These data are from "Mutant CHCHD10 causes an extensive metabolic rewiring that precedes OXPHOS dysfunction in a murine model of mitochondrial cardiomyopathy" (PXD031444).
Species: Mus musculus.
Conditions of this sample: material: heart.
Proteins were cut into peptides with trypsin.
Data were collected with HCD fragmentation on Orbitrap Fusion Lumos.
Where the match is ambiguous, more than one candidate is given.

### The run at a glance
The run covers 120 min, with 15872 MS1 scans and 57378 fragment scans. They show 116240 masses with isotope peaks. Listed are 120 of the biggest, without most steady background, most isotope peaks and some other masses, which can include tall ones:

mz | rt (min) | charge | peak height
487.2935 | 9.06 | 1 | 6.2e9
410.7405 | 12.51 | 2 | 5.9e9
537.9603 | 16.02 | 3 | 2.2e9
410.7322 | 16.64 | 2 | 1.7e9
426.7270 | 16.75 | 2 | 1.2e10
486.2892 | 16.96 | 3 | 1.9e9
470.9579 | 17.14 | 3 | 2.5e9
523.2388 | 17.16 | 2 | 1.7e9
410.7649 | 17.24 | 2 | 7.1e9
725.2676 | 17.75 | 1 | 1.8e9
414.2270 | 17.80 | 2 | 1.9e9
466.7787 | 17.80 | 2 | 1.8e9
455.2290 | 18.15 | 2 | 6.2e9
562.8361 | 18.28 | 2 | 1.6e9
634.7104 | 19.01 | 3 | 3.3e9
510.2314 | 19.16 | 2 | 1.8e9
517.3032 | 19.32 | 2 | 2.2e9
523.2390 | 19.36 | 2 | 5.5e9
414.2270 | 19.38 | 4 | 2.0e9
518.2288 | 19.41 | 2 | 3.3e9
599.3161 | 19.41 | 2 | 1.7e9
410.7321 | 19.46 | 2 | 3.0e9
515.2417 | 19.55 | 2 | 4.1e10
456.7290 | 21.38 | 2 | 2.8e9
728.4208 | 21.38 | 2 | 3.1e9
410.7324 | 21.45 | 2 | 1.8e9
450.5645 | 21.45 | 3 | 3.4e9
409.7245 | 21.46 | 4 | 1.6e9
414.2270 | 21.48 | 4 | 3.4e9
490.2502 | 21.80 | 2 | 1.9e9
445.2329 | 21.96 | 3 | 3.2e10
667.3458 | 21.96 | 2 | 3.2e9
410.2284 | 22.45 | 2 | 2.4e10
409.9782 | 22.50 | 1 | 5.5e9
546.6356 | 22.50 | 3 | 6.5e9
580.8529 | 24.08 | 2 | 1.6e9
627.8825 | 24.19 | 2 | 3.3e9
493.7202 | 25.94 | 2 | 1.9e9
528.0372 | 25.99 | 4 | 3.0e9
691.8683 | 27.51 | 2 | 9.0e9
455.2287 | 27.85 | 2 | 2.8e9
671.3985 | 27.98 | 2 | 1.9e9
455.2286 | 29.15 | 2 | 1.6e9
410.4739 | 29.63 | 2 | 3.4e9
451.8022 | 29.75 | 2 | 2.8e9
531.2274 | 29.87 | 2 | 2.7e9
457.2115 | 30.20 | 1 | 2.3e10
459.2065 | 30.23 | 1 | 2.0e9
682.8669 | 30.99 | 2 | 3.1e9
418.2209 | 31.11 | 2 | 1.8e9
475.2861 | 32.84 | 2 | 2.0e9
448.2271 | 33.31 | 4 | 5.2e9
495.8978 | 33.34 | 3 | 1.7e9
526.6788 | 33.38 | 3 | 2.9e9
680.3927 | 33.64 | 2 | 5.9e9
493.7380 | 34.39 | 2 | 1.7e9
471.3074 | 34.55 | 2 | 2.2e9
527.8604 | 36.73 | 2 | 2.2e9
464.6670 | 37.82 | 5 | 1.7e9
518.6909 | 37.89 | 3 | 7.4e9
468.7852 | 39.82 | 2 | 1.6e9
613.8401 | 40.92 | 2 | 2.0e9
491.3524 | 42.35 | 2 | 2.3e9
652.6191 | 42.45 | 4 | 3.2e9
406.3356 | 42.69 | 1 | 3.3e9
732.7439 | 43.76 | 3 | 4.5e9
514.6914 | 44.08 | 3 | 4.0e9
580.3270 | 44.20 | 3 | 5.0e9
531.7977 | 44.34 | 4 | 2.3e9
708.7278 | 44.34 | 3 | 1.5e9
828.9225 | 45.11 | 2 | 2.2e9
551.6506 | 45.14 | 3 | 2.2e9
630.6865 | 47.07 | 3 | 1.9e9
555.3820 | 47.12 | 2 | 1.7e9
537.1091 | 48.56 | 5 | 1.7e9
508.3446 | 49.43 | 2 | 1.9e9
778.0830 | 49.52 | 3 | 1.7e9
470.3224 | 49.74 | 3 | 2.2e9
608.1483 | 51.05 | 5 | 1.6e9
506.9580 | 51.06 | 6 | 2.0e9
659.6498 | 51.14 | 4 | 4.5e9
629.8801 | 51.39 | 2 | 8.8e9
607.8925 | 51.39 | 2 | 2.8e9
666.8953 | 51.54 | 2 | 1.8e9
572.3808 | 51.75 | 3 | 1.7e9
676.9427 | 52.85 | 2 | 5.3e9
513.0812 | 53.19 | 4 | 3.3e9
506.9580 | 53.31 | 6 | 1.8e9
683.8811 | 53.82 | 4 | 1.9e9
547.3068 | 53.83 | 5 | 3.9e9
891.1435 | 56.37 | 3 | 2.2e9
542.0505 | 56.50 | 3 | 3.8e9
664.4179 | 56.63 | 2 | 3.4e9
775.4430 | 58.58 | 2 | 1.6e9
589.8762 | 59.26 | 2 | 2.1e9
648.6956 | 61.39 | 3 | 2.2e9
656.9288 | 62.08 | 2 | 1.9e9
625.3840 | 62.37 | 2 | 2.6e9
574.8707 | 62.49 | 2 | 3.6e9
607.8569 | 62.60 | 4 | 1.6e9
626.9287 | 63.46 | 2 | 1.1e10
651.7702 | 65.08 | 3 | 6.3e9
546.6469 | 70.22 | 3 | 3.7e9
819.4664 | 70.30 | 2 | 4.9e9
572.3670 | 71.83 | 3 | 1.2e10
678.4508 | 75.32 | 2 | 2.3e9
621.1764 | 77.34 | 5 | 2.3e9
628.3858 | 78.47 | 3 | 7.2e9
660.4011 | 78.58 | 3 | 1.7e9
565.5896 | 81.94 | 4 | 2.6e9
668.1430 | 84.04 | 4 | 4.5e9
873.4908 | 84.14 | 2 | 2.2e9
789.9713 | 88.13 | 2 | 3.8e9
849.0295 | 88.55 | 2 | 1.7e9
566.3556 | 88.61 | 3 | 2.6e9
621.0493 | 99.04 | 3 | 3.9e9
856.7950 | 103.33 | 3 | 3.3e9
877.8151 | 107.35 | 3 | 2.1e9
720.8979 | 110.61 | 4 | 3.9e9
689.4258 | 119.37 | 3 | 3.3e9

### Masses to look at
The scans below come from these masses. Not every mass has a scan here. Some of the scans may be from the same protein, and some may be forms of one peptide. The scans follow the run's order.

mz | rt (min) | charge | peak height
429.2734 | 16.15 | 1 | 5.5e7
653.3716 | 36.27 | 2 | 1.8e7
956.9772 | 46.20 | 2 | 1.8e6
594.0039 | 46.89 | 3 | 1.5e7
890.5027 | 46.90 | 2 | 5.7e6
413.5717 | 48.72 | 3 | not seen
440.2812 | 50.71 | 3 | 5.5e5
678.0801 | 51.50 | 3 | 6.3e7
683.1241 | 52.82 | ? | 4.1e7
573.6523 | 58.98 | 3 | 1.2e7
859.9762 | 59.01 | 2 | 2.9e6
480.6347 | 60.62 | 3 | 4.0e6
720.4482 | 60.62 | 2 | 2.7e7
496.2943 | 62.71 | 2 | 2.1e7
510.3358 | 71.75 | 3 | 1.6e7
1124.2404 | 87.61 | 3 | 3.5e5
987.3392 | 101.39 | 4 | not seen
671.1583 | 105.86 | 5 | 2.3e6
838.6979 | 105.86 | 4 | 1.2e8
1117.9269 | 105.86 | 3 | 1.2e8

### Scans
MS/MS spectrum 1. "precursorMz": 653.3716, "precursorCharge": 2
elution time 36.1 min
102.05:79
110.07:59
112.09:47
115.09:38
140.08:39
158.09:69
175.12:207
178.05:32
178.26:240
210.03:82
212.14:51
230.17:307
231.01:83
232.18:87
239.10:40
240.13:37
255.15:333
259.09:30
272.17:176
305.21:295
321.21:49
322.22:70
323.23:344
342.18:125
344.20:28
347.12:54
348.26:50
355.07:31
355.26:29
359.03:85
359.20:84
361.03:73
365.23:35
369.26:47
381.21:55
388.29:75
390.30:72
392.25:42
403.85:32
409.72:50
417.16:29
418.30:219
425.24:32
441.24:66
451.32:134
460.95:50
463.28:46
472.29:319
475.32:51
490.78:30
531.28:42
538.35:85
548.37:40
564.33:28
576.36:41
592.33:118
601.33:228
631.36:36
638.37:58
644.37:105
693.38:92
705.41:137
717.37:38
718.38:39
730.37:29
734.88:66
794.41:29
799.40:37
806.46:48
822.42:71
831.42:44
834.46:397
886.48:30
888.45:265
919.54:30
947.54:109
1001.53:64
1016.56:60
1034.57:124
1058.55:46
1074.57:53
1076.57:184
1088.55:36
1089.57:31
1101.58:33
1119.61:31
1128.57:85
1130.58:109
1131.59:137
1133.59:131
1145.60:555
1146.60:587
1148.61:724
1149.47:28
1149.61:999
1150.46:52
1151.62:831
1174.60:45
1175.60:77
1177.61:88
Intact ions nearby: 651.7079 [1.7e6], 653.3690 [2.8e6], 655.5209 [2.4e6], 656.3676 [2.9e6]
Peak identities:
m/z 175.12: y1 +R
m/z 272.17: y2 +P
m/z 359.20: y3 +S
m/z 472.29: y4 +I
m/z 601.33: y5 +E
m/z 730.37: y6 +E
m/z 831.42: y7 +T
m/z 888.45: y8 +G
m/z 418.30: b1 +(tmtpro)-L
m/z 475.32: b2 +G
m/z 576.36: b3 +T
m/z 705.41: b4 +E
m/z 834.46: b5 +E
m/z 947.54: b6 +I
m/z 1034.57: b7 +S
m/z 158.09: y1-NH3
m/z 255.15: y2-NH3
m/z 342.18: y3-NH3
m/z 1016.56: b7-H2O
m/z 390.30: a1
m/z 548.37: a3
m/z 806.46: a5
m/z 919.54: a6
m/z 644.37: prec-H2O(2+)
m/z 417.16: int. GTEE
m/z 102.05: E immonium
m/z 112.09: R-NH3 immonium
m/z 305.21: intact tag
Proposed sequence: (tmtpro)-LGTEEISPR
Confidence in the match: firm
Alternative assignments: nothing close

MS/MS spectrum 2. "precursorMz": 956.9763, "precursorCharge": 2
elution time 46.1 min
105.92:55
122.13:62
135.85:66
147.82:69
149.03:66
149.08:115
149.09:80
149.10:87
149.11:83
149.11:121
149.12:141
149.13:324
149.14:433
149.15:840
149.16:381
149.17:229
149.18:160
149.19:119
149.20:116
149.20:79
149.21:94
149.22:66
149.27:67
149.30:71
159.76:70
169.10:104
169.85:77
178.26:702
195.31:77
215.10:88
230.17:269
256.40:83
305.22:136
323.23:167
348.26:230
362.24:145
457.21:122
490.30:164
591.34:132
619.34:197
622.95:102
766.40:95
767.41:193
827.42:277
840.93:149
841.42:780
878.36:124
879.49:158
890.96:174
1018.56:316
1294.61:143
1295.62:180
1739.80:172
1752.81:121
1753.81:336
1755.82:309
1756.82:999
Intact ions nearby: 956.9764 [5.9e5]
Peak identities:
m/z 878.36: y8
m/z 1294.61: y11 +FLR
m/z 362.24: b1 +(tmtpro)-G
m/z 490.30: b2 +Q
m/z 619.34: b3 +E
m/z 766.40: b4 +F
m/z 879.49: b5 +L
m/z 840.93: b12(2+)
m/z 215.10: y2-H2O
m/z 1018.56: b6-NH3
m/z 767.41: b11-H2O(2+)
m/z 591.34: a3
m/z 305.22: intact tag
Proposed sequence: (tmtpro)-GQEFLRPC(cam)GTTEVD
Confidence in the match: firm
Alternative assignments: nothing close

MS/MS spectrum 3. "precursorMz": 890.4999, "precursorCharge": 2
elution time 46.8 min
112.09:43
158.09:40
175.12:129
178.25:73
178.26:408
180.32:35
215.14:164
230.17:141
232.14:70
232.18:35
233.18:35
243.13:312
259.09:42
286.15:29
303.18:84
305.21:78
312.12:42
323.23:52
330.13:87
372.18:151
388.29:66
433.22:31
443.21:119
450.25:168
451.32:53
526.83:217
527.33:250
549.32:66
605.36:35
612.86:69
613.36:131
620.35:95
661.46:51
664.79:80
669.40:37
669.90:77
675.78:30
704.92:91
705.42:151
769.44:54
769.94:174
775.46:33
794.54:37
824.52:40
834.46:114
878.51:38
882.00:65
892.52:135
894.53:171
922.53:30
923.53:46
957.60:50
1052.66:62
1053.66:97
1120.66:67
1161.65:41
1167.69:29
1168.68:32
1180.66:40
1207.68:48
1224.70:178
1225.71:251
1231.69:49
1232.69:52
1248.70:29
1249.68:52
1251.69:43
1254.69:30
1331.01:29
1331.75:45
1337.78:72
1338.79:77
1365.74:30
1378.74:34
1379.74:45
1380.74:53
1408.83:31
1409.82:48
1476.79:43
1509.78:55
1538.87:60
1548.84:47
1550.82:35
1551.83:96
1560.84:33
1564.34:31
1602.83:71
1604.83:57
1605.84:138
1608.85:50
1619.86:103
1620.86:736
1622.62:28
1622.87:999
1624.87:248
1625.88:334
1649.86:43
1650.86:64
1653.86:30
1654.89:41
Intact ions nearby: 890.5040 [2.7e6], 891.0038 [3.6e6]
Peak identities:
m/z 175.12: y1 +R
m/z 232.14: y2 +G
m/z 303.18: y3 +A
m/z 450.25: y4 +F
m/z 549.32: y5 +V
m/z 620.35: y6 +A
m/z 1052.66: y7 +K(tmtpro)
m/z 526.83: y7(2+)
m/z 1167.69: y8 +D
m/z 1224.70: y9 +G
m/z 612.86: y9(2+)
m/z 1337.78: y10 +L
m/z 669.40: y10(2+)
m/z 1408.83: y11 +A
m/z 704.92: y11(2+)
m/z 769.44: y12(2+) +E
m/z 243.13: b2 +IE
m/z 372.18: b3 +E
m/z 443.21: b4 +A
m/z 1231.69: b9
m/z 158.09: y1-NH3
m/z 286.15: y3-NH3
m/z 433.22: y4-NH3
m/z 1207.68: y9-NH3
m/z 215.14: a2
m/z 882.00: prec-NH3(2+)
m/z 312.12: int. EEA-H2O
m/z 330.13: int. EEA
m/z 605.36: int. GDK(tmtpro)
m/z 112.09: R-NH3 immonium
m/z 305.21: intact tag
m/z 527.33: y7(2+)+i
m/z 705.42: y11(2+)+i
m/z 1225.71: y9+i
m/z 1232.69: b9+i
m/z 1338.79: y10+i
m/z 1409.82: y11+i
Proposed sequence: IEEALGDK(tmtpro)AVFAGR
Confidence in the match: firm
Alternative assignments: nothing close

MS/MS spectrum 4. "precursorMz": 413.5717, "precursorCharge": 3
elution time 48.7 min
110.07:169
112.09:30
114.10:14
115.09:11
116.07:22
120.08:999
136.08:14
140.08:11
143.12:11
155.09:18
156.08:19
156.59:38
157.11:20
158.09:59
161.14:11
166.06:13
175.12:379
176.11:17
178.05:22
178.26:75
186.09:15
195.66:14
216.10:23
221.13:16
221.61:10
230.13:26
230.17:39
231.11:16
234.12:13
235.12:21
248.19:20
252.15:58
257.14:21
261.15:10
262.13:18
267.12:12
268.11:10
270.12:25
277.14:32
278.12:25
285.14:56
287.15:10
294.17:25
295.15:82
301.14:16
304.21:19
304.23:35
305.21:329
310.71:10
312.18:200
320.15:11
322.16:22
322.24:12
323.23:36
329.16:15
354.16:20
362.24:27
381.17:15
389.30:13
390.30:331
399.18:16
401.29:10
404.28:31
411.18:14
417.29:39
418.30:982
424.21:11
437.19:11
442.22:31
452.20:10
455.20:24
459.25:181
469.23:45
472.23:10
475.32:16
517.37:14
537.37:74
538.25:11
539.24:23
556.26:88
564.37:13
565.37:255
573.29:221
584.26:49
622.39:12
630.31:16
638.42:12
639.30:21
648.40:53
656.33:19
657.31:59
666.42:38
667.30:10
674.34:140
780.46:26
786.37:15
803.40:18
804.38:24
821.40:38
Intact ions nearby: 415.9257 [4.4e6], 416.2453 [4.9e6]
Peak identities:
m/z 175.12: y1 +R
m/z 312.18: y2 +H
m/z 156.59: y2(2+)
m/z 459.25: y3 +F
m/z 230.13: y3(2+)
m/z 573.29: y4 +N
m/z 287.15: y4(2+)
m/z 674.34: y5 +T
m/z 821.40: y6 +F
m/z 418.30: b1 +(tmtpro)-L
m/z 565.37: b2 +F
m/z 666.42: b3 +T
m/z 780.46: b4 +N
m/z 157.11: y1-H2O
m/z 158.09: y1-NH3
m/z 294.17: y2-H2O
m/z 295.15: y2-NH3
m/z 442.22: y3-NH3
m/z 221.61: y3-NH3(2+)
m/z 556.26: y4-NH3
m/z 656.33: y5-H2O
m/z 657.31: y5-NH3
m/z 329.16: y5-NH3(2+)
m/z 803.40: y6-H2O
m/z 804.38: y6-NH3
m/z 648.40: b3-H2O
m/z 390.30: a1
m/z 537.37: a2
m/z 638.42: a3
m/z 216.10: int. TN
m/z 257.14: int. FH-CO
m/z 285.14: int. FH
m/z 399.18: int. NFH
m/z 110.07: H immonium
m/z 112.09: R-NH3 immonium
m/z 120.08: F immonium
m/z 305.21: intact tag
Proposed sequence: (tmtpro)-LFTNFHR
Confidence in the match: firm
Alternative assignments: nothing close

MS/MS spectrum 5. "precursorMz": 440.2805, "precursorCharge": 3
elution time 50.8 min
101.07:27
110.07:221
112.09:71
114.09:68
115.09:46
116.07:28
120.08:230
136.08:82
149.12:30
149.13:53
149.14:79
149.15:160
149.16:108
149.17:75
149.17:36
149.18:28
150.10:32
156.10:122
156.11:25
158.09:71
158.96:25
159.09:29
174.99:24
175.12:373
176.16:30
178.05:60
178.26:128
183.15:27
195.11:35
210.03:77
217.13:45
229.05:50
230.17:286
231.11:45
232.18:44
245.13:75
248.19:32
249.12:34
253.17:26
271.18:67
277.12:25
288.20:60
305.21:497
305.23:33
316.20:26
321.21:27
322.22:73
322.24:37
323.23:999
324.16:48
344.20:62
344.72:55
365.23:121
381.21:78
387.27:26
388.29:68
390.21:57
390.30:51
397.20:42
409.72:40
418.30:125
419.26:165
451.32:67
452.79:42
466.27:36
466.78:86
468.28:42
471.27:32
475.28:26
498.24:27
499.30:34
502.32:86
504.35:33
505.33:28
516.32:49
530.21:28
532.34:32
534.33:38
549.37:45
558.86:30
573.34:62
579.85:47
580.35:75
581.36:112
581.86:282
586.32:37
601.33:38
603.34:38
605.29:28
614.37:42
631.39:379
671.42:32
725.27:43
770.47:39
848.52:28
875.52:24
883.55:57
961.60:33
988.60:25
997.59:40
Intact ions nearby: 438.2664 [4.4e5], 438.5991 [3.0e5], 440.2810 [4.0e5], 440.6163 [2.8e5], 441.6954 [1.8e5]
Peak identities:
m/z 175.12: y1 +R
m/z 288.20: y2 +L
m/z 387.27: y3 +V
m/z 534.33: y4 +F
m/z 631.39: y5 +P
m/z 316.20: y5(2+)
m/z 419.26: b1 +(tmtpro)-N
m/z 532.34: b2 +L
m/z 344.72: b3(2+) +R
m/z 466.78: b5(2+) +PF
m/z 516.32: b6(2+) +V
m/z 158.09: y1-NH3
m/z 271.18: y2-NH3
m/z 614.37: y5-NH3
m/z 770.47: y6-NH3
m/z 883.55: y7-NH3
m/z 671.42: b3-NH3
m/z 504.35: a2
m/z 344.20: int. PFV
m/z 112.09: R-NH3 immonium
m/z 120.08: F immonium
m/z 305.21: intact tag
Proposed sequence: (tmtpro)-NLRPFVLR
Confidence in the match: firm
Alternative assignments: nothing close

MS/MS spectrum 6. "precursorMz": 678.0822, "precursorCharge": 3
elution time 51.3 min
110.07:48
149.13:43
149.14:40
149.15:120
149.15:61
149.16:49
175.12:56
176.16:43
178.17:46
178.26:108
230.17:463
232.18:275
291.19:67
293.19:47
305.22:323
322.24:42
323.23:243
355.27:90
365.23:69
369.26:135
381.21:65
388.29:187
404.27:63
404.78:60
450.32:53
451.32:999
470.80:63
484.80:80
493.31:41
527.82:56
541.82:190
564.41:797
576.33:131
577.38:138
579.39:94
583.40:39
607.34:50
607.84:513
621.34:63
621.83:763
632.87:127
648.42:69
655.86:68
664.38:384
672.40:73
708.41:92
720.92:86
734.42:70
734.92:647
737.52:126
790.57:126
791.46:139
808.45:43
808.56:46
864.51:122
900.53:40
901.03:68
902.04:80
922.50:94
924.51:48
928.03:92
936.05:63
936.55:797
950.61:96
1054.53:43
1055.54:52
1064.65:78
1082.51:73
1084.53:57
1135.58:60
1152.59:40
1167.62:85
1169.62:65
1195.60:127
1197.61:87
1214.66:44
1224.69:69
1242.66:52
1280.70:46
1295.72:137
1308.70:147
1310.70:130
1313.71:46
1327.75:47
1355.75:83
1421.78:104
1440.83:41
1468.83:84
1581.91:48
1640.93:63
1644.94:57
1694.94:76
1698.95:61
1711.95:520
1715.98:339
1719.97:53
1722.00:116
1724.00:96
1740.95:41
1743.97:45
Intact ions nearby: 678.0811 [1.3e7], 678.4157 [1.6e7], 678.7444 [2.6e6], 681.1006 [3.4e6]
Peak identities:
m/z 451.32: y1 +K(tmtpro)
m/z 564.41: y2 +L
m/z 790.57: y4 +LL
m/z 950.61: y5 +C(cam)
m/z 1064.65: y6 +N
m/z 1295.72: y8 +AC(cam)
m/z 737.52: b1 +(tmtpro)-K(tmtpro)
m/z 369.26: b1(2+)
m/z 808.56: b2 +A
m/z 404.78: b2(2+)
m/z 484.80: b3(2+) +C(cam)
m/z 541.82: b4(2+) +N
m/z 1242.66: b5 +C(cam)
m/z 621.83: b5(2+)
m/z 1355.75: b6 +L
m/z 1468.83: b7 +L
m/z 734.92: b7(2+)
m/z 1581.91: b8 +L
m/z 791.46: b8(2+)
m/z 1214.66: a5
m/z 1327.75: a6
m/z 1440.83: a7
m/z 672.40: prec-NH3(3+)
m/z 305.22: intact tag
Proposed sequence: (tmtpro)-K(tmtpro)AC(cam)NC(cam)LLLK(tmtpro)
Confidence in the match: firm
Alternative assignments: nothing close

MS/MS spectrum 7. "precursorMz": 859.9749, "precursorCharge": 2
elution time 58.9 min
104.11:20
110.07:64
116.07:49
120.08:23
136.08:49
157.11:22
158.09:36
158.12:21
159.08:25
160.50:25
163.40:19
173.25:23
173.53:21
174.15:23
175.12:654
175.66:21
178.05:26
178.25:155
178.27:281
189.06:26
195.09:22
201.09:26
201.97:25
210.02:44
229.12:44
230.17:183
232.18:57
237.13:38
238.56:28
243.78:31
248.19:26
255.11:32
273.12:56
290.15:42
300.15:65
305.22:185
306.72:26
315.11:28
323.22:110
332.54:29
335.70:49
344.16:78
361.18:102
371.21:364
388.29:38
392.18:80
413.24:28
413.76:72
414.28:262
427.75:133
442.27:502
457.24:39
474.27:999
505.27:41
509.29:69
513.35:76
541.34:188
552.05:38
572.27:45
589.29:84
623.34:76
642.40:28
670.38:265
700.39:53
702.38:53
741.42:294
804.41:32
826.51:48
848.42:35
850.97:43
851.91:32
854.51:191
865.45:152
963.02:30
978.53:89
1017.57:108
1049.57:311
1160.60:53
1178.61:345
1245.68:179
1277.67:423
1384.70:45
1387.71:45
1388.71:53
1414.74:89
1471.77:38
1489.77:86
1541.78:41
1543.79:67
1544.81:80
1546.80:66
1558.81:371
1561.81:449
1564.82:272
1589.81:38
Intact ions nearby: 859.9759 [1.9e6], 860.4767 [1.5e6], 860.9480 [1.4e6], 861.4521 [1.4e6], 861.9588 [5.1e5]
Peak identities:
m/z 175.12: y1 +R
m/z 290.15: y2 +D
m/z 361.18: y3 +A
m/z 474.27: y4 +I
m/z 589.29: y5 +D
m/z 702.38: y6 +I
m/z 865.45: y7 +Y
m/z 978.53: y8 +I
m/z 1049.57: y9 +A
m/z 1178.61: y10 +E
m/z 1277.67: y11 +V
m/z 442.27: b1 +(tmtpro)-H
m/z 541.34: b2 +V
m/z 670.38: b3 +E
m/z 741.42: b4 +A
m/z 854.51: b5 +I
m/z 1017.57: b6 +Y
m/z 509.29: b6(2+)
m/z 1245.68: b8 +ID
m/z 623.34: b8(2+)
m/z 157.11: y1-H2O
m/z 158.09: y1-NH3
m/z 273.12: y2-NH3
m/z 344.16: y3-NH3
m/z 457.24: y4-NH3
m/z 572.27: y5-NH3
m/z 848.42: y7-NH3
m/z 1160.60: y10-H2O
m/z 414.28: a1
m/z 513.35: a2
m/z 826.51: a5
m/z 850.97: prec-H2O(2+)
m/z 201.09: int. EA
m/z 229.12: int. VE
m/z 300.15: int. VEA
m/z 392.18: int. YID
m/z 413.24: int. VEAI
m/z 505.27: int. IYID
m/z 110.07: H immonium
m/z 136.08: Y immonium
m/z 305.22: intact tag
Proposed sequence: (tmtpro)-HVEAIYIDIADR
Confidence in the match: firm
Alternative assignments: nothing close

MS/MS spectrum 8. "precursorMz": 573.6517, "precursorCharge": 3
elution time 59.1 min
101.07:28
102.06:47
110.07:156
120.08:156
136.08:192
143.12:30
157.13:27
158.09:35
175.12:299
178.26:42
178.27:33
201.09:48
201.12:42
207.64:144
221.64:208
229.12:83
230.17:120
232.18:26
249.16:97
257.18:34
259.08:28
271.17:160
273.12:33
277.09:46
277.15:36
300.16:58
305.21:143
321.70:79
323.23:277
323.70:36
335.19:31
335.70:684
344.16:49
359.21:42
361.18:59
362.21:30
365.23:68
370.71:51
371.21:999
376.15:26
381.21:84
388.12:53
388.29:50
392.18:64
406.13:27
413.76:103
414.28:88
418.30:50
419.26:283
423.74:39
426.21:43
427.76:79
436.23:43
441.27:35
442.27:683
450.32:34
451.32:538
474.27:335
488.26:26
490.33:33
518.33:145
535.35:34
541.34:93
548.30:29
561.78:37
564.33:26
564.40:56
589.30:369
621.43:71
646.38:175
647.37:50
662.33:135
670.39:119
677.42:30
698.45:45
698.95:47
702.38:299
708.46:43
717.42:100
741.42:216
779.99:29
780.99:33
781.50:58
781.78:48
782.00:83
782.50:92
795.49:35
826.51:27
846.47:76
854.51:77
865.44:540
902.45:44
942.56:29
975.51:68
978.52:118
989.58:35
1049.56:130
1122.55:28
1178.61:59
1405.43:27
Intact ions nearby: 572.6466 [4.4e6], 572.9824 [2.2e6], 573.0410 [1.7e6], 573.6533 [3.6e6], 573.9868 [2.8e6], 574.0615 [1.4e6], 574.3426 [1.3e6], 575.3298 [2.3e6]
Same neutral mass as scan 7, at another charge and at about the same time. Recurring here: that scan's y3, y4, y5, y6, y7, y8, y9 and y10.
Peak identities:
m/z 175.12: y1 +R
m/z 361.18: y3 +AD
m/z 474.27: y4 +I
m/z 589.30: y5 +D
m/z 702.38: y6 +I
m/z 865.44: y7 +Y
m/z 978.52: y8 +I
m/z 1049.56: y9 +A
m/z 1178.61: y10 +E
m/z 442.27: b1 +(tmtpro)-H
m/z 221.64: b1(2+)
m/z 541.34: b2 +V
m/z 271.17: b2(2+)
m/z 670.39: b3 +E
m/z 335.70: b3(2+)
m/z 741.42: b4 +A
m/z 371.21: b4(2+)
m/z 854.51: b5 +I
m/z 427.76: b5(2+)
m/z 158.09: y1-NH3
m/z 273.12: y2-NH3
m/z 344.16: y3-NH3
m/z 362.21: b4-H2O(2+)
m/z 414.28: a1
m/z 826.51: a5
m/z 201.09: int. EA
m/z 201.12: int. VE-CO
m/z 229.12: int. VE
m/z 249.16: int. IY-CO
m/z 277.15: int. IY
m/z 300.16: int. VEA
m/z 392.18: int. YID
m/z 102.06: E immonium
m/z 110.07: H immonium
m/z 136.08: Y immonium
m/z 305.21: intact tag
Proposed sequence: (tmtpro)-HVEAIYIDIADR
Confidence in the match: firm
Alternative assignments: nothing close

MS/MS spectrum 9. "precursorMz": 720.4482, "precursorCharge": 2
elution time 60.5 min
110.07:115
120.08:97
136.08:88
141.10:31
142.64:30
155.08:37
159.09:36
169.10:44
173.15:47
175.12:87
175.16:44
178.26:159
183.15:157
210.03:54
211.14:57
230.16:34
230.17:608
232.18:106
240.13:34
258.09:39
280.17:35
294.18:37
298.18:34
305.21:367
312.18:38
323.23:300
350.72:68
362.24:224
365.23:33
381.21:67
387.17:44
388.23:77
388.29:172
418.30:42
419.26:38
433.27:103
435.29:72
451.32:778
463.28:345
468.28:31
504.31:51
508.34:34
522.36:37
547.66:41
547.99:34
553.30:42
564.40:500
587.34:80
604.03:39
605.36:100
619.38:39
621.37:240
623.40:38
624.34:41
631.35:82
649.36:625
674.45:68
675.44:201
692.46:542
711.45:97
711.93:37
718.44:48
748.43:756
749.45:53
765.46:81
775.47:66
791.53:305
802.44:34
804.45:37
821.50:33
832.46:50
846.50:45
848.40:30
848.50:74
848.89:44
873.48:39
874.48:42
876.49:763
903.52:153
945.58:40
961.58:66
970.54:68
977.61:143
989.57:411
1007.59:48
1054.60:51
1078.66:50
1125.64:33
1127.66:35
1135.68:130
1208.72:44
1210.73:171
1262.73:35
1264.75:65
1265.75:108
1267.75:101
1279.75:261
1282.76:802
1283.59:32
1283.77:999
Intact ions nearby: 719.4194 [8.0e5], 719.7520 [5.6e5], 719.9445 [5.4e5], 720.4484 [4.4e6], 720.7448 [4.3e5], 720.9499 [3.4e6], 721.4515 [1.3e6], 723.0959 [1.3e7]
Peak identities:
m/z 451.32: y1 +K(tmtpro)
m/z 564.40: y2 +L
m/z 692.46: y3 +Q
m/z 791.53: y4 +V
m/z 977.61: y5 +W
m/z 1078.66: y6 +T
m/z 362.24: b1 +(tmtpro)-G
m/z 463.28: b2 +T
m/z 649.36: b3 +W
m/z 748.43: b4 +V
m/z 876.49: b5 +Q
m/z 989.57: b6 +L
m/z 674.45: y3-H2O
m/z 675.44: y3-NH3
m/z 631.35: b3-H2O
m/z 435.29: a2
m/z 621.37: a3
m/z 848.50: a5
m/z 961.58: a6
m/z 711.45: prec-H2O(2+)
m/z 711.93: prec-NH3(2+)
m/z 159.09: W immonium
m/z 305.21: intact tag
Proposed sequence: (tmtpro)-GTWVQLK(tmtpro)
Confidence in the match: firm
Alternative assignments: nothing close

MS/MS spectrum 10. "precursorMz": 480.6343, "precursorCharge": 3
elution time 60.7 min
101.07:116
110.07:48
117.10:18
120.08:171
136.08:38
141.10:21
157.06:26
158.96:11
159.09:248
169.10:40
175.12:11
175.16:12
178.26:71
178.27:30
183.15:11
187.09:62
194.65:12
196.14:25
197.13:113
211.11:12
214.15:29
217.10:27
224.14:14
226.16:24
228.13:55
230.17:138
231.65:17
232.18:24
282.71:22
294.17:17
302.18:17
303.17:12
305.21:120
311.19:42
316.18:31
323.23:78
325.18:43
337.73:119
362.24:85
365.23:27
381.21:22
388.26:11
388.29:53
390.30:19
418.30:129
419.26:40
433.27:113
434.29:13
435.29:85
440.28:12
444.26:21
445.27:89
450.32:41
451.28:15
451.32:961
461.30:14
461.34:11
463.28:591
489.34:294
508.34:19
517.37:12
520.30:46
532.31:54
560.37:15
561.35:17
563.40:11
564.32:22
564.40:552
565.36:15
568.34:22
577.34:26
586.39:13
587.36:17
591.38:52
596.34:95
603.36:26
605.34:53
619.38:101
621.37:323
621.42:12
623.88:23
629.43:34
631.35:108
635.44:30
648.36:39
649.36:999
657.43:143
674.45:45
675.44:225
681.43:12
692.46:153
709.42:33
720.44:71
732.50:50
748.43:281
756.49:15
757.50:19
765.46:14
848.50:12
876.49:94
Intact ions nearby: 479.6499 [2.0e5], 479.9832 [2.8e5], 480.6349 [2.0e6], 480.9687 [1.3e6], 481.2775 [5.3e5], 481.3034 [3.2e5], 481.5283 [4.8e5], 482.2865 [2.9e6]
Same neutral mass as scan 9, in a different charge state and at about the same time. Recurring here: that scan's b1, b2, b3, b4, b5, y1, y2 and y3.
Peak identities:
m/z 451.32: y1 +K(tmtpro)
m/z 226.16: y1(2+)
m/z 564.40: y2 +L
m/z 282.71: y2(2+)
m/z 692.46: y3 +Q
m/z 362.24: b1 +(tmtpro)-G
m/z 463.28: b2 +T
m/z 649.36: b3 +W
m/z 748.43: b4 +V
m/z 876.49: b5 +Q
m/z 434.29: y1-NH3
m/z 674.45: y3-H2O
m/z 675.44: y3-NH3
m/z 445.27: b2-H2O
m/z 631.35: b3-H2O
m/z 435.29: a2
m/z 621.37: a3
m/z 720.44: a4
m/z 848.50: a5
m/z 228.13: int. VQ
m/z 101.07: Q immonium
m/z 159.09: W immonium
m/z 305.21: intact tag
Proposed sequence: (tmtpro)-GTWVQLK(tmtpro)
Confidence in the match: firm
Alternative assignments: nothing close

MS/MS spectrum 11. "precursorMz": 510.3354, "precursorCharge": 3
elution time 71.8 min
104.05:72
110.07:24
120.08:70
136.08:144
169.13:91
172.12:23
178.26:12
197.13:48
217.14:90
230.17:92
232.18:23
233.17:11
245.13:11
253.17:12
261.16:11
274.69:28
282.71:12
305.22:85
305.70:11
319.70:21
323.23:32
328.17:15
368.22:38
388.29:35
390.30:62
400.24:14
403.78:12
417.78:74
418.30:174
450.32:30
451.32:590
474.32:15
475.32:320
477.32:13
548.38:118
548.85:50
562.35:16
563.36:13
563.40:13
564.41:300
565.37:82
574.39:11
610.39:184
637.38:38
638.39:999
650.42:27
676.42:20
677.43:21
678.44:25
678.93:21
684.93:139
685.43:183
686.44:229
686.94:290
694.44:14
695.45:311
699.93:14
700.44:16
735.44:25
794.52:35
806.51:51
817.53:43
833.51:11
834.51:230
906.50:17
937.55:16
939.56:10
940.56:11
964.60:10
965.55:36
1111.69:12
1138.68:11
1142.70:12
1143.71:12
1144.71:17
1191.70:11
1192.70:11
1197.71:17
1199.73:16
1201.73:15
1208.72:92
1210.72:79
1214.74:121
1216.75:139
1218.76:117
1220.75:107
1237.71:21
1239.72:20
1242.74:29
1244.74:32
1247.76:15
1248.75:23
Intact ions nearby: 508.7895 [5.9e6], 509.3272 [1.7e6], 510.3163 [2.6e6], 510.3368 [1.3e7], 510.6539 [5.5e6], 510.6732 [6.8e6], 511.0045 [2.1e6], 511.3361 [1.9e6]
Peak identities:
m/z 451.32: y1 +K(tmtpro)
m/z 548.38: y2 +P
m/z 274.69: y2(2+)
m/z 695.45: y3 +F
m/z 1111.69: y6 +FIR
m/z 418.30: b1 +(tmtpro)-I
m/z 565.37: b2 +F
m/z 417.78: b4(2+) +IR
m/z 817.53: b4-NH3
m/z 964.60: b5-NH3
m/z 390.30: a1
m/z 120.08: F immonium
m/z 305.22: intact tag
Proposed sequence: (tmtpro)-IFIRFPK(tmtpro)
Confidence in the match: good
Alternative assignments: nothing close

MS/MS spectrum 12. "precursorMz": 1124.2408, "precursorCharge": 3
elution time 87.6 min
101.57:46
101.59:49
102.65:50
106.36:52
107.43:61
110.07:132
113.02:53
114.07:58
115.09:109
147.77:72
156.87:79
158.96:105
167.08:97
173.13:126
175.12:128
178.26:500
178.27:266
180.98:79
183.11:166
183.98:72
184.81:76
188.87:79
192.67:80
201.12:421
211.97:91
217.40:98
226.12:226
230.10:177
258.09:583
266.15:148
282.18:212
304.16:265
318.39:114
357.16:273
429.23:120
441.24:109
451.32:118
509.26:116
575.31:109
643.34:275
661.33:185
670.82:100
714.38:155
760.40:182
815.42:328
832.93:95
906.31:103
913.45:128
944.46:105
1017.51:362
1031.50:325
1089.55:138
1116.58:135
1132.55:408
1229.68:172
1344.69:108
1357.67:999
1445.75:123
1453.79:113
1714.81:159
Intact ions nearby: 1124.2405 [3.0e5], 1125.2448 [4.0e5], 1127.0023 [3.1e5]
Peak identities:
m/z 175.12: y1 +R
m/z 304.16: y2 +E
m/z 643.34: y5 +PLE
m/z 714.38: y6 +A
m/z 815.42: y7 +T
m/z 944.46: y8 +E
m/z 1031.50: y9 +S
m/z 1132.55: y10 +T
m/z 1357.67: y12 +PQ
m/z 201.12: b2 +VT
m/z 429.23: b4 +VE
m/z 1089.55: b10
m/z 1445.75: b13 +VWA
m/z 670.82: y12-NH3(2+)
m/z 183.11: b2-H2O
m/z 282.18: b3-H2O
m/z 173.13: a2
m/z 226.12: int. PQ
m/z 230.10: int. PC(cam)-CO
m/z 258.09: int. PC(cam)
m/z 357.16: int. PC(cam)V
m/z 661.33: int. PSPELH
m/z 110.07: H immonium
Proposed sequence: VTVEPSPELHVWAVLPC(cam)VPQTSETAPLEER
Confidence in the match: good
Alternative assignments: nothing close

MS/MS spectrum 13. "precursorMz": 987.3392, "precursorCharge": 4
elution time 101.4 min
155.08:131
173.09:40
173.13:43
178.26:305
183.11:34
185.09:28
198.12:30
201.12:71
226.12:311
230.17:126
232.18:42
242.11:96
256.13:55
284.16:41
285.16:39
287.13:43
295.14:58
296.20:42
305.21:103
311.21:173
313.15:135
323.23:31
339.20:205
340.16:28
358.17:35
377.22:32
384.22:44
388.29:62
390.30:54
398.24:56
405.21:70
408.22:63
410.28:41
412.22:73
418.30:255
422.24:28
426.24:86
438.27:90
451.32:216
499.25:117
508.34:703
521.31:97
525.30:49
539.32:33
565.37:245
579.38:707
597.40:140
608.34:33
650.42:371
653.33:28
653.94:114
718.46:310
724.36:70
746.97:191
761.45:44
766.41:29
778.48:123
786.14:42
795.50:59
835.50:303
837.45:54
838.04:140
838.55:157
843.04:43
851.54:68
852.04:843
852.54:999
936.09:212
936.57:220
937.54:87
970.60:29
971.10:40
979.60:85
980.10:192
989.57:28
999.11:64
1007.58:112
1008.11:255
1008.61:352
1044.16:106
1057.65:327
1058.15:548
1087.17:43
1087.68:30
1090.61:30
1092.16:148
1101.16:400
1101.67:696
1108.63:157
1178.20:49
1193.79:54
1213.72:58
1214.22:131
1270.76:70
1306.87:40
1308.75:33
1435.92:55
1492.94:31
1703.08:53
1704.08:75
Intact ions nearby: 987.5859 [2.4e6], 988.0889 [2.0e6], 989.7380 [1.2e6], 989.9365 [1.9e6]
Peak identities:
m/z 451.32: y1 +K(tmtpro)
m/z 508.34: y2 +G
m/z 579.38: y3 +A
m/z 650.42: y4 +A
m/z 778.48: y5 +Q
m/z 835.50: y6 +G
m/z 1007.58: y8 +AT
m/z 1108.63: y9 +T
m/z 1308.75: y11 +TV
m/z 418.30: b1 +(tmtpro)-L
m/z 565.37: b2 +F
m/z 1193.79: b5 +PVK(tmtpro)
m/z 597.40: b5(2+)
m/z 1306.87: b6 +L
m/z 653.94: b6(2+)
m/z 1435.92: b7 +E
m/z 718.46: b7(2+)
m/z 1492.94: b8 +G
m/z 746.97: b8(2+)
m/z 795.50: b9(2+) +P
m/z 1703.08: b10 +L
m/z 852.04: b10(2+)
m/z 936.09: b12(2+) +PA
m/z 979.60: b13(2+) +S
m/z 1008.11: b14(2+) +G
m/z 1057.65: b15(2+) +V
m/z 1101.16: b16(2+) +S
m/z 1178.20: b18(2+) +PG
m/z 1213.72: b19(2+) +A
m/z 761.45: y5-NH3
m/z 989.57: y8-H2O
m/z 1090.61: y9-H2O
m/z 843.04: b10-H2O(2+)
m/z 970.60: b13-H2O(2+)
m/z 971.10: b13-NH3(2+)
m/z 999.11: b14-H2O(2+)
m/z 1092.16: b16-H2O(2+)
m/z 390.30: a1
m/z 155.08: int. GP
m/z 173.09: int. TA
m/z 173.13: int. VT-CO
m/z 183.11: int. VT-H2O
m/z 185.09: int. SP
m/z 201.12: int. VT
m/z 226.12: int. PGA
m/z 242.11: int. SPG
m/z 256.13: int. PAS
m/z 284.16: int. VSP
m/z 287.13: int. TGQ
m/z 313.15: int. PASG
m/z 339.20: int. PGAI
m/z 358.17: int. ATGQ
m/z 412.22: int. PASGV
m/z 438.27: int. PGAIV
m/z 499.25: int. PASGVS
m/z 539.32: int. PGAIVT
m/z 305.21: intact tag
m/z 852.54: b10(2+)+i
m/z 980.10: b13(2+)+i
m/z 1008.61: b14(2+)+i
m/z 1058.15: b15(2+)+i
m/z 1101.67: b16(2+)+i
m/z 1214.22: b19(2+)+i
m/z 1704.08: b10+i
Proposed sequence: (tmtpro)-LFPVK(tmtpro)LEGPLPASGVSPGAIVTVTATGQAAGK(tmtpro)
Confidence in the match: firm
Alternative assignments: nothing close

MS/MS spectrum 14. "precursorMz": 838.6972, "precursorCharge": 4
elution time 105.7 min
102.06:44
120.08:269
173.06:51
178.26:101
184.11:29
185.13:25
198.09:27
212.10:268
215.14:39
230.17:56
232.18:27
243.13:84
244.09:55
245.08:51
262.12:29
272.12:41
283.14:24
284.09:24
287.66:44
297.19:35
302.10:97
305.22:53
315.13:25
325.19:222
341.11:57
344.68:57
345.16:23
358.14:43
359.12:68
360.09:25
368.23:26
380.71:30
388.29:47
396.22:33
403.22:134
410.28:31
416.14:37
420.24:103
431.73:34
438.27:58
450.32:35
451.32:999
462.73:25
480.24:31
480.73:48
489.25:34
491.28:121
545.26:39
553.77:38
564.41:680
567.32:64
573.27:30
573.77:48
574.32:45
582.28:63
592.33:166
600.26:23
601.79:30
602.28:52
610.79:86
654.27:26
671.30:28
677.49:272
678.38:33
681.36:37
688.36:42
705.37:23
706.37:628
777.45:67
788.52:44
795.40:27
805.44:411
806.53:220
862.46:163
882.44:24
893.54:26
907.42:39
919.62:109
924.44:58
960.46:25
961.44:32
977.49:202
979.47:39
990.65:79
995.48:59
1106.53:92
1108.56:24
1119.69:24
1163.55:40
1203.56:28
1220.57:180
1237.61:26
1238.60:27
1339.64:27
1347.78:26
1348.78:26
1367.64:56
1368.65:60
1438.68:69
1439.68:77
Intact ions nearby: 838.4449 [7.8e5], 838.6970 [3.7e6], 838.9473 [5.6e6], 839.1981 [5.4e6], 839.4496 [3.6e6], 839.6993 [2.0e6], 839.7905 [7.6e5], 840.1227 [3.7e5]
Peak identities:
m/z 451.32: y1 +K(tmtpro)
m/z 564.41: y2 +L
m/z 677.49: y3 +L
m/z 806.53: y4 +E
m/z 919.62: y5 +L
m/z 990.65: y6 +A
m/z 1119.69: y7 +E
m/z 1347.78: y9 +NN
m/z 420.24: b1 +(tmtpro)-D
m/z 491.28: b2 +A
m/z 592.33: b3 +T
m/z 706.37: b4 +N
m/z 805.44: b5 +V
m/z 862.46: b6 +G
m/z 977.49: b7 +D
m/z 1106.53: b8 +E
m/z 1163.55: b9 +G
m/z 1220.57: b10 +G
m/z 1367.64: b11 +F
m/z 1438.68: b12 +A
m/z 788.52: y4-H2O
m/z 574.32: b3-H2O
m/z 688.36: b4-H2O
m/z 960.46: b7-NH3
m/z 1203.56: b10-NH3
m/z 777.45: a5
m/z 1339.64: a11
m/z 173.06: int. GD
m/z 184.11: int. PN-CO
m/z 185.13: int. AL
m/z 212.10: int. PN
m/z 215.14: int. LE-CO
m/z 243.13: int. LE
m/z 244.09: int. EN
m/z 245.08: int. DE
m/z 262.12: int. GGF
m/z 272.12: int. VGD
m/z 283.14: int. APN
m/z 284.09: int. GDE-H2O
m/z 302.10: int. GDE
m/z 315.13: int. NEA
m/z 325.19: int. PNI
m/z 358.14: int. ENN
m/z 359.12: int. GDEG
m/z 396.22: int. APNI
m/z 438.27: int. PNIL
m/z 567.32: int. PNILE
m/z 681.36: int. PNILEN
m/z 102.06: E immonium
m/z 120.08: F immonium
m/z 305.22: intact tag
m/z 1348.78: y9+i
m/z 1368.65: b11+i
m/z 1439.68: b12+i
Proposed sequence: (tmtpro)-DATNVGDEGGFAPNILENNEALELLK(tmtpro)
Confidence in the match: firm
Alternative assignments: nothing close

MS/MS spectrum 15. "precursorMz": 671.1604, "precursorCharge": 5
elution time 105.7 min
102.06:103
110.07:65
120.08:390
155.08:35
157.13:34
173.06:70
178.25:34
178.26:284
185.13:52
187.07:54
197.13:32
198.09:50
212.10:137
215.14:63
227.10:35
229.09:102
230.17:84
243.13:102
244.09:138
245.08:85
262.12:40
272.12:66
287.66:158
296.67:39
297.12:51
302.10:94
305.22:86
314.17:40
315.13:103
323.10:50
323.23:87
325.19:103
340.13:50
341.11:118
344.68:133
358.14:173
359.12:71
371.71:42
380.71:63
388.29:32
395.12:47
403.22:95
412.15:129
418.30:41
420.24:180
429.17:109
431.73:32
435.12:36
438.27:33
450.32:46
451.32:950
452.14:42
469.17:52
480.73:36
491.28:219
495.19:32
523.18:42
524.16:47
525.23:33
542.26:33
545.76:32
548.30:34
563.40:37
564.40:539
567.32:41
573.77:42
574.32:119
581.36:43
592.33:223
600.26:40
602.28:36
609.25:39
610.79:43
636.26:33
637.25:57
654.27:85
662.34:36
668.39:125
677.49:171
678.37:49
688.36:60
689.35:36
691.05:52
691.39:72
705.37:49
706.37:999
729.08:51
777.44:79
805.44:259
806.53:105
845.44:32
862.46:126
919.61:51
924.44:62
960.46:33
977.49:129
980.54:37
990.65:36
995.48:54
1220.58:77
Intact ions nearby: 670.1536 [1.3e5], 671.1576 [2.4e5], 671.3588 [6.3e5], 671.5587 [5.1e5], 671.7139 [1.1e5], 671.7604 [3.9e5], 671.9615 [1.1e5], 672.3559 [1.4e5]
Same neutral mass as scan 14, in a different charge state and at about the same time. Shared peaks include that scan's b7, b10, y1, y2, y3, y4, y5 and y6.
Peak identities:
m/z 451.32: y1 +K(tmtpro)
m/z 564.40: y2 +L
m/z 677.49: y3 +L
m/z 806.53: y4 +E
m/z 919.61: y5 +L
m/z 990.65: y6 +A
m/z 420.24: b1 +(tmtpro)-D
m/z 491.28: b2 +A
m/z 592.33: b3 +T
m/z 706.37: b4 +N
m/z 805.44: b5 +V
m/z 862.46: b6 +G
m/z 977.49: b7 +D
m/z 1220.58: b10 +EGG
m/z 574.32: b3-H2O
m/z 688.36: b4-H2O
m/z 845.44: b6-NH3
m/z 960.46: b7-NH3
m/z 678.37: a4
m/z 777.44: a5
m/z 157.13: int. AL-CO
m/z 173.06: int. GD
m/z 185.13: int. AL
m/z 187.07: int. EG
m/z 212.10: int. PN
m/z 215.14: int. LE-CO
m/z 229.09: int. NN
m/z 243.13: int. LE
m/z 244.09: int. EN
m/z 245.08: int. DE
m/z 262.12: int. GGF
m/z 272.12: int. VGD
m/z 297.12: int. NEA-H2O
m/z 302.10: int. GDE
m/z 314.17: int. EAL
m/z 315.13: int. NEA
m/z 325.19: int. PNI
m/z 340.13: int. ENN-H2O
m/z 358.14: int. ENN
m/z 359.12: int. GDEG
m/z 429.17: int. NNEA
m/z 438.27: int. PNIL
m/z 567.32: int. PNILE
m/z 102.06: E immonium
m/z 120.08: F immonium
m/z 305.22: intact tag
Proposed sequence: (tmtpro)-DATNVGDEGGFAPNILENNEALELLK(tmtpro)
Confidence in the match: firm
Alternative assignments: nothing close

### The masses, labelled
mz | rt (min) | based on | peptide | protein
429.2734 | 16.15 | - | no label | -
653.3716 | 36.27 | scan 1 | (tmtpro)-LGTEEISPR | Myo1c
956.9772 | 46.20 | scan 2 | (tmtpro)-GQEFLRPC(cam)GTTEVD | P4ha2
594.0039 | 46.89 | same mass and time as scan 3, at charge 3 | IEEALGDK(tmtpro)AVFAGR | Eno3
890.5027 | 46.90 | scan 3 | IEEALGDK(tmtpro)AVFAGR | Eno3
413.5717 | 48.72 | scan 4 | (tmtpro)-LFTNFHR | Pitpna
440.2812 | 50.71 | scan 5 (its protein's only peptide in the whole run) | (tmtpro)-NLRPFVLR | Plscr4 (rests on one peptide)
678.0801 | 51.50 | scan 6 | (tmtpro)-K(tmtpro)AC(cam)NC(cam)LLLK(tmtpro) | Eno3 (or a close relative)
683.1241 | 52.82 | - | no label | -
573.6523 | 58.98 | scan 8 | (tmtpro)-HVEAIYIDIADR | Pitpna
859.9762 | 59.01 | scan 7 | (tmtpro)-HVEAIYIDIADR | Pitpna
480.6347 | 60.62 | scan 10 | (tmtpro)-GTWVQLK(tmtpro) | Rpl21
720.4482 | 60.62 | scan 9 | (tmtpro)-GTWVQLK(tmtpro) | Rpl21
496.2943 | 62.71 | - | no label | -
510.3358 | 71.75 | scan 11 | (tmtpro)-IFIRFPK(tmtpro) | Myo1c
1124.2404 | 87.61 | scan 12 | VTVEPSPELHVWAVLPC(cam)VPQTSETAPLEER | Iba57
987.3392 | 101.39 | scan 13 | (tmtpro)-LFPVK(tmtpro)LEGPLPASGVSPGAIVTVTATGQAAGK(tmtpro) | Iba57
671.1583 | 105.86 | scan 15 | (tmtpro)-DATNVGDEGGFAPNILENNEALELLK(tmtpro) | Eno3
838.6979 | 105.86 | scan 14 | (tmtpro)-DATNVGDEGGFAPNILENNEALELLK(tmtpro) | Eno3
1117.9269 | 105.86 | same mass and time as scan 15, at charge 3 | (tmtpro)-DATNVGDEGGFAPNILENNEALELLK(tmtpro) | Eno3

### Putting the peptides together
- Scans 1 and 11: 2 peptides of Unconventional myosin-Ic (Myo1c, Q9WTI7). These scans cover residues 715-721 and 901-909 of its 1063 residues.
- Scans 3, 6, 14 and 15: 3 peptides of Beta-enolase (Eno3, P21550). These scans cover residues 203-228, 335-343 and 413-426 of its 434 residues. 1 of the peptides could also come from a close relative.
- Scans 4, 7 and 8: 2 peptides of Phosphatidylinositol transfer protein alpha isoform (Pitpna, P53810). These scans cover residues 136-147 and 221-227 of its 271 residues.
- Scans 12 and 13: 2 peptides of Iron-sulfur cluster assembly factor IBA57, mitochondrial (Iba57, Q8CAK1). These scans cover residues 150-179 and 280-311 of its 358 residues.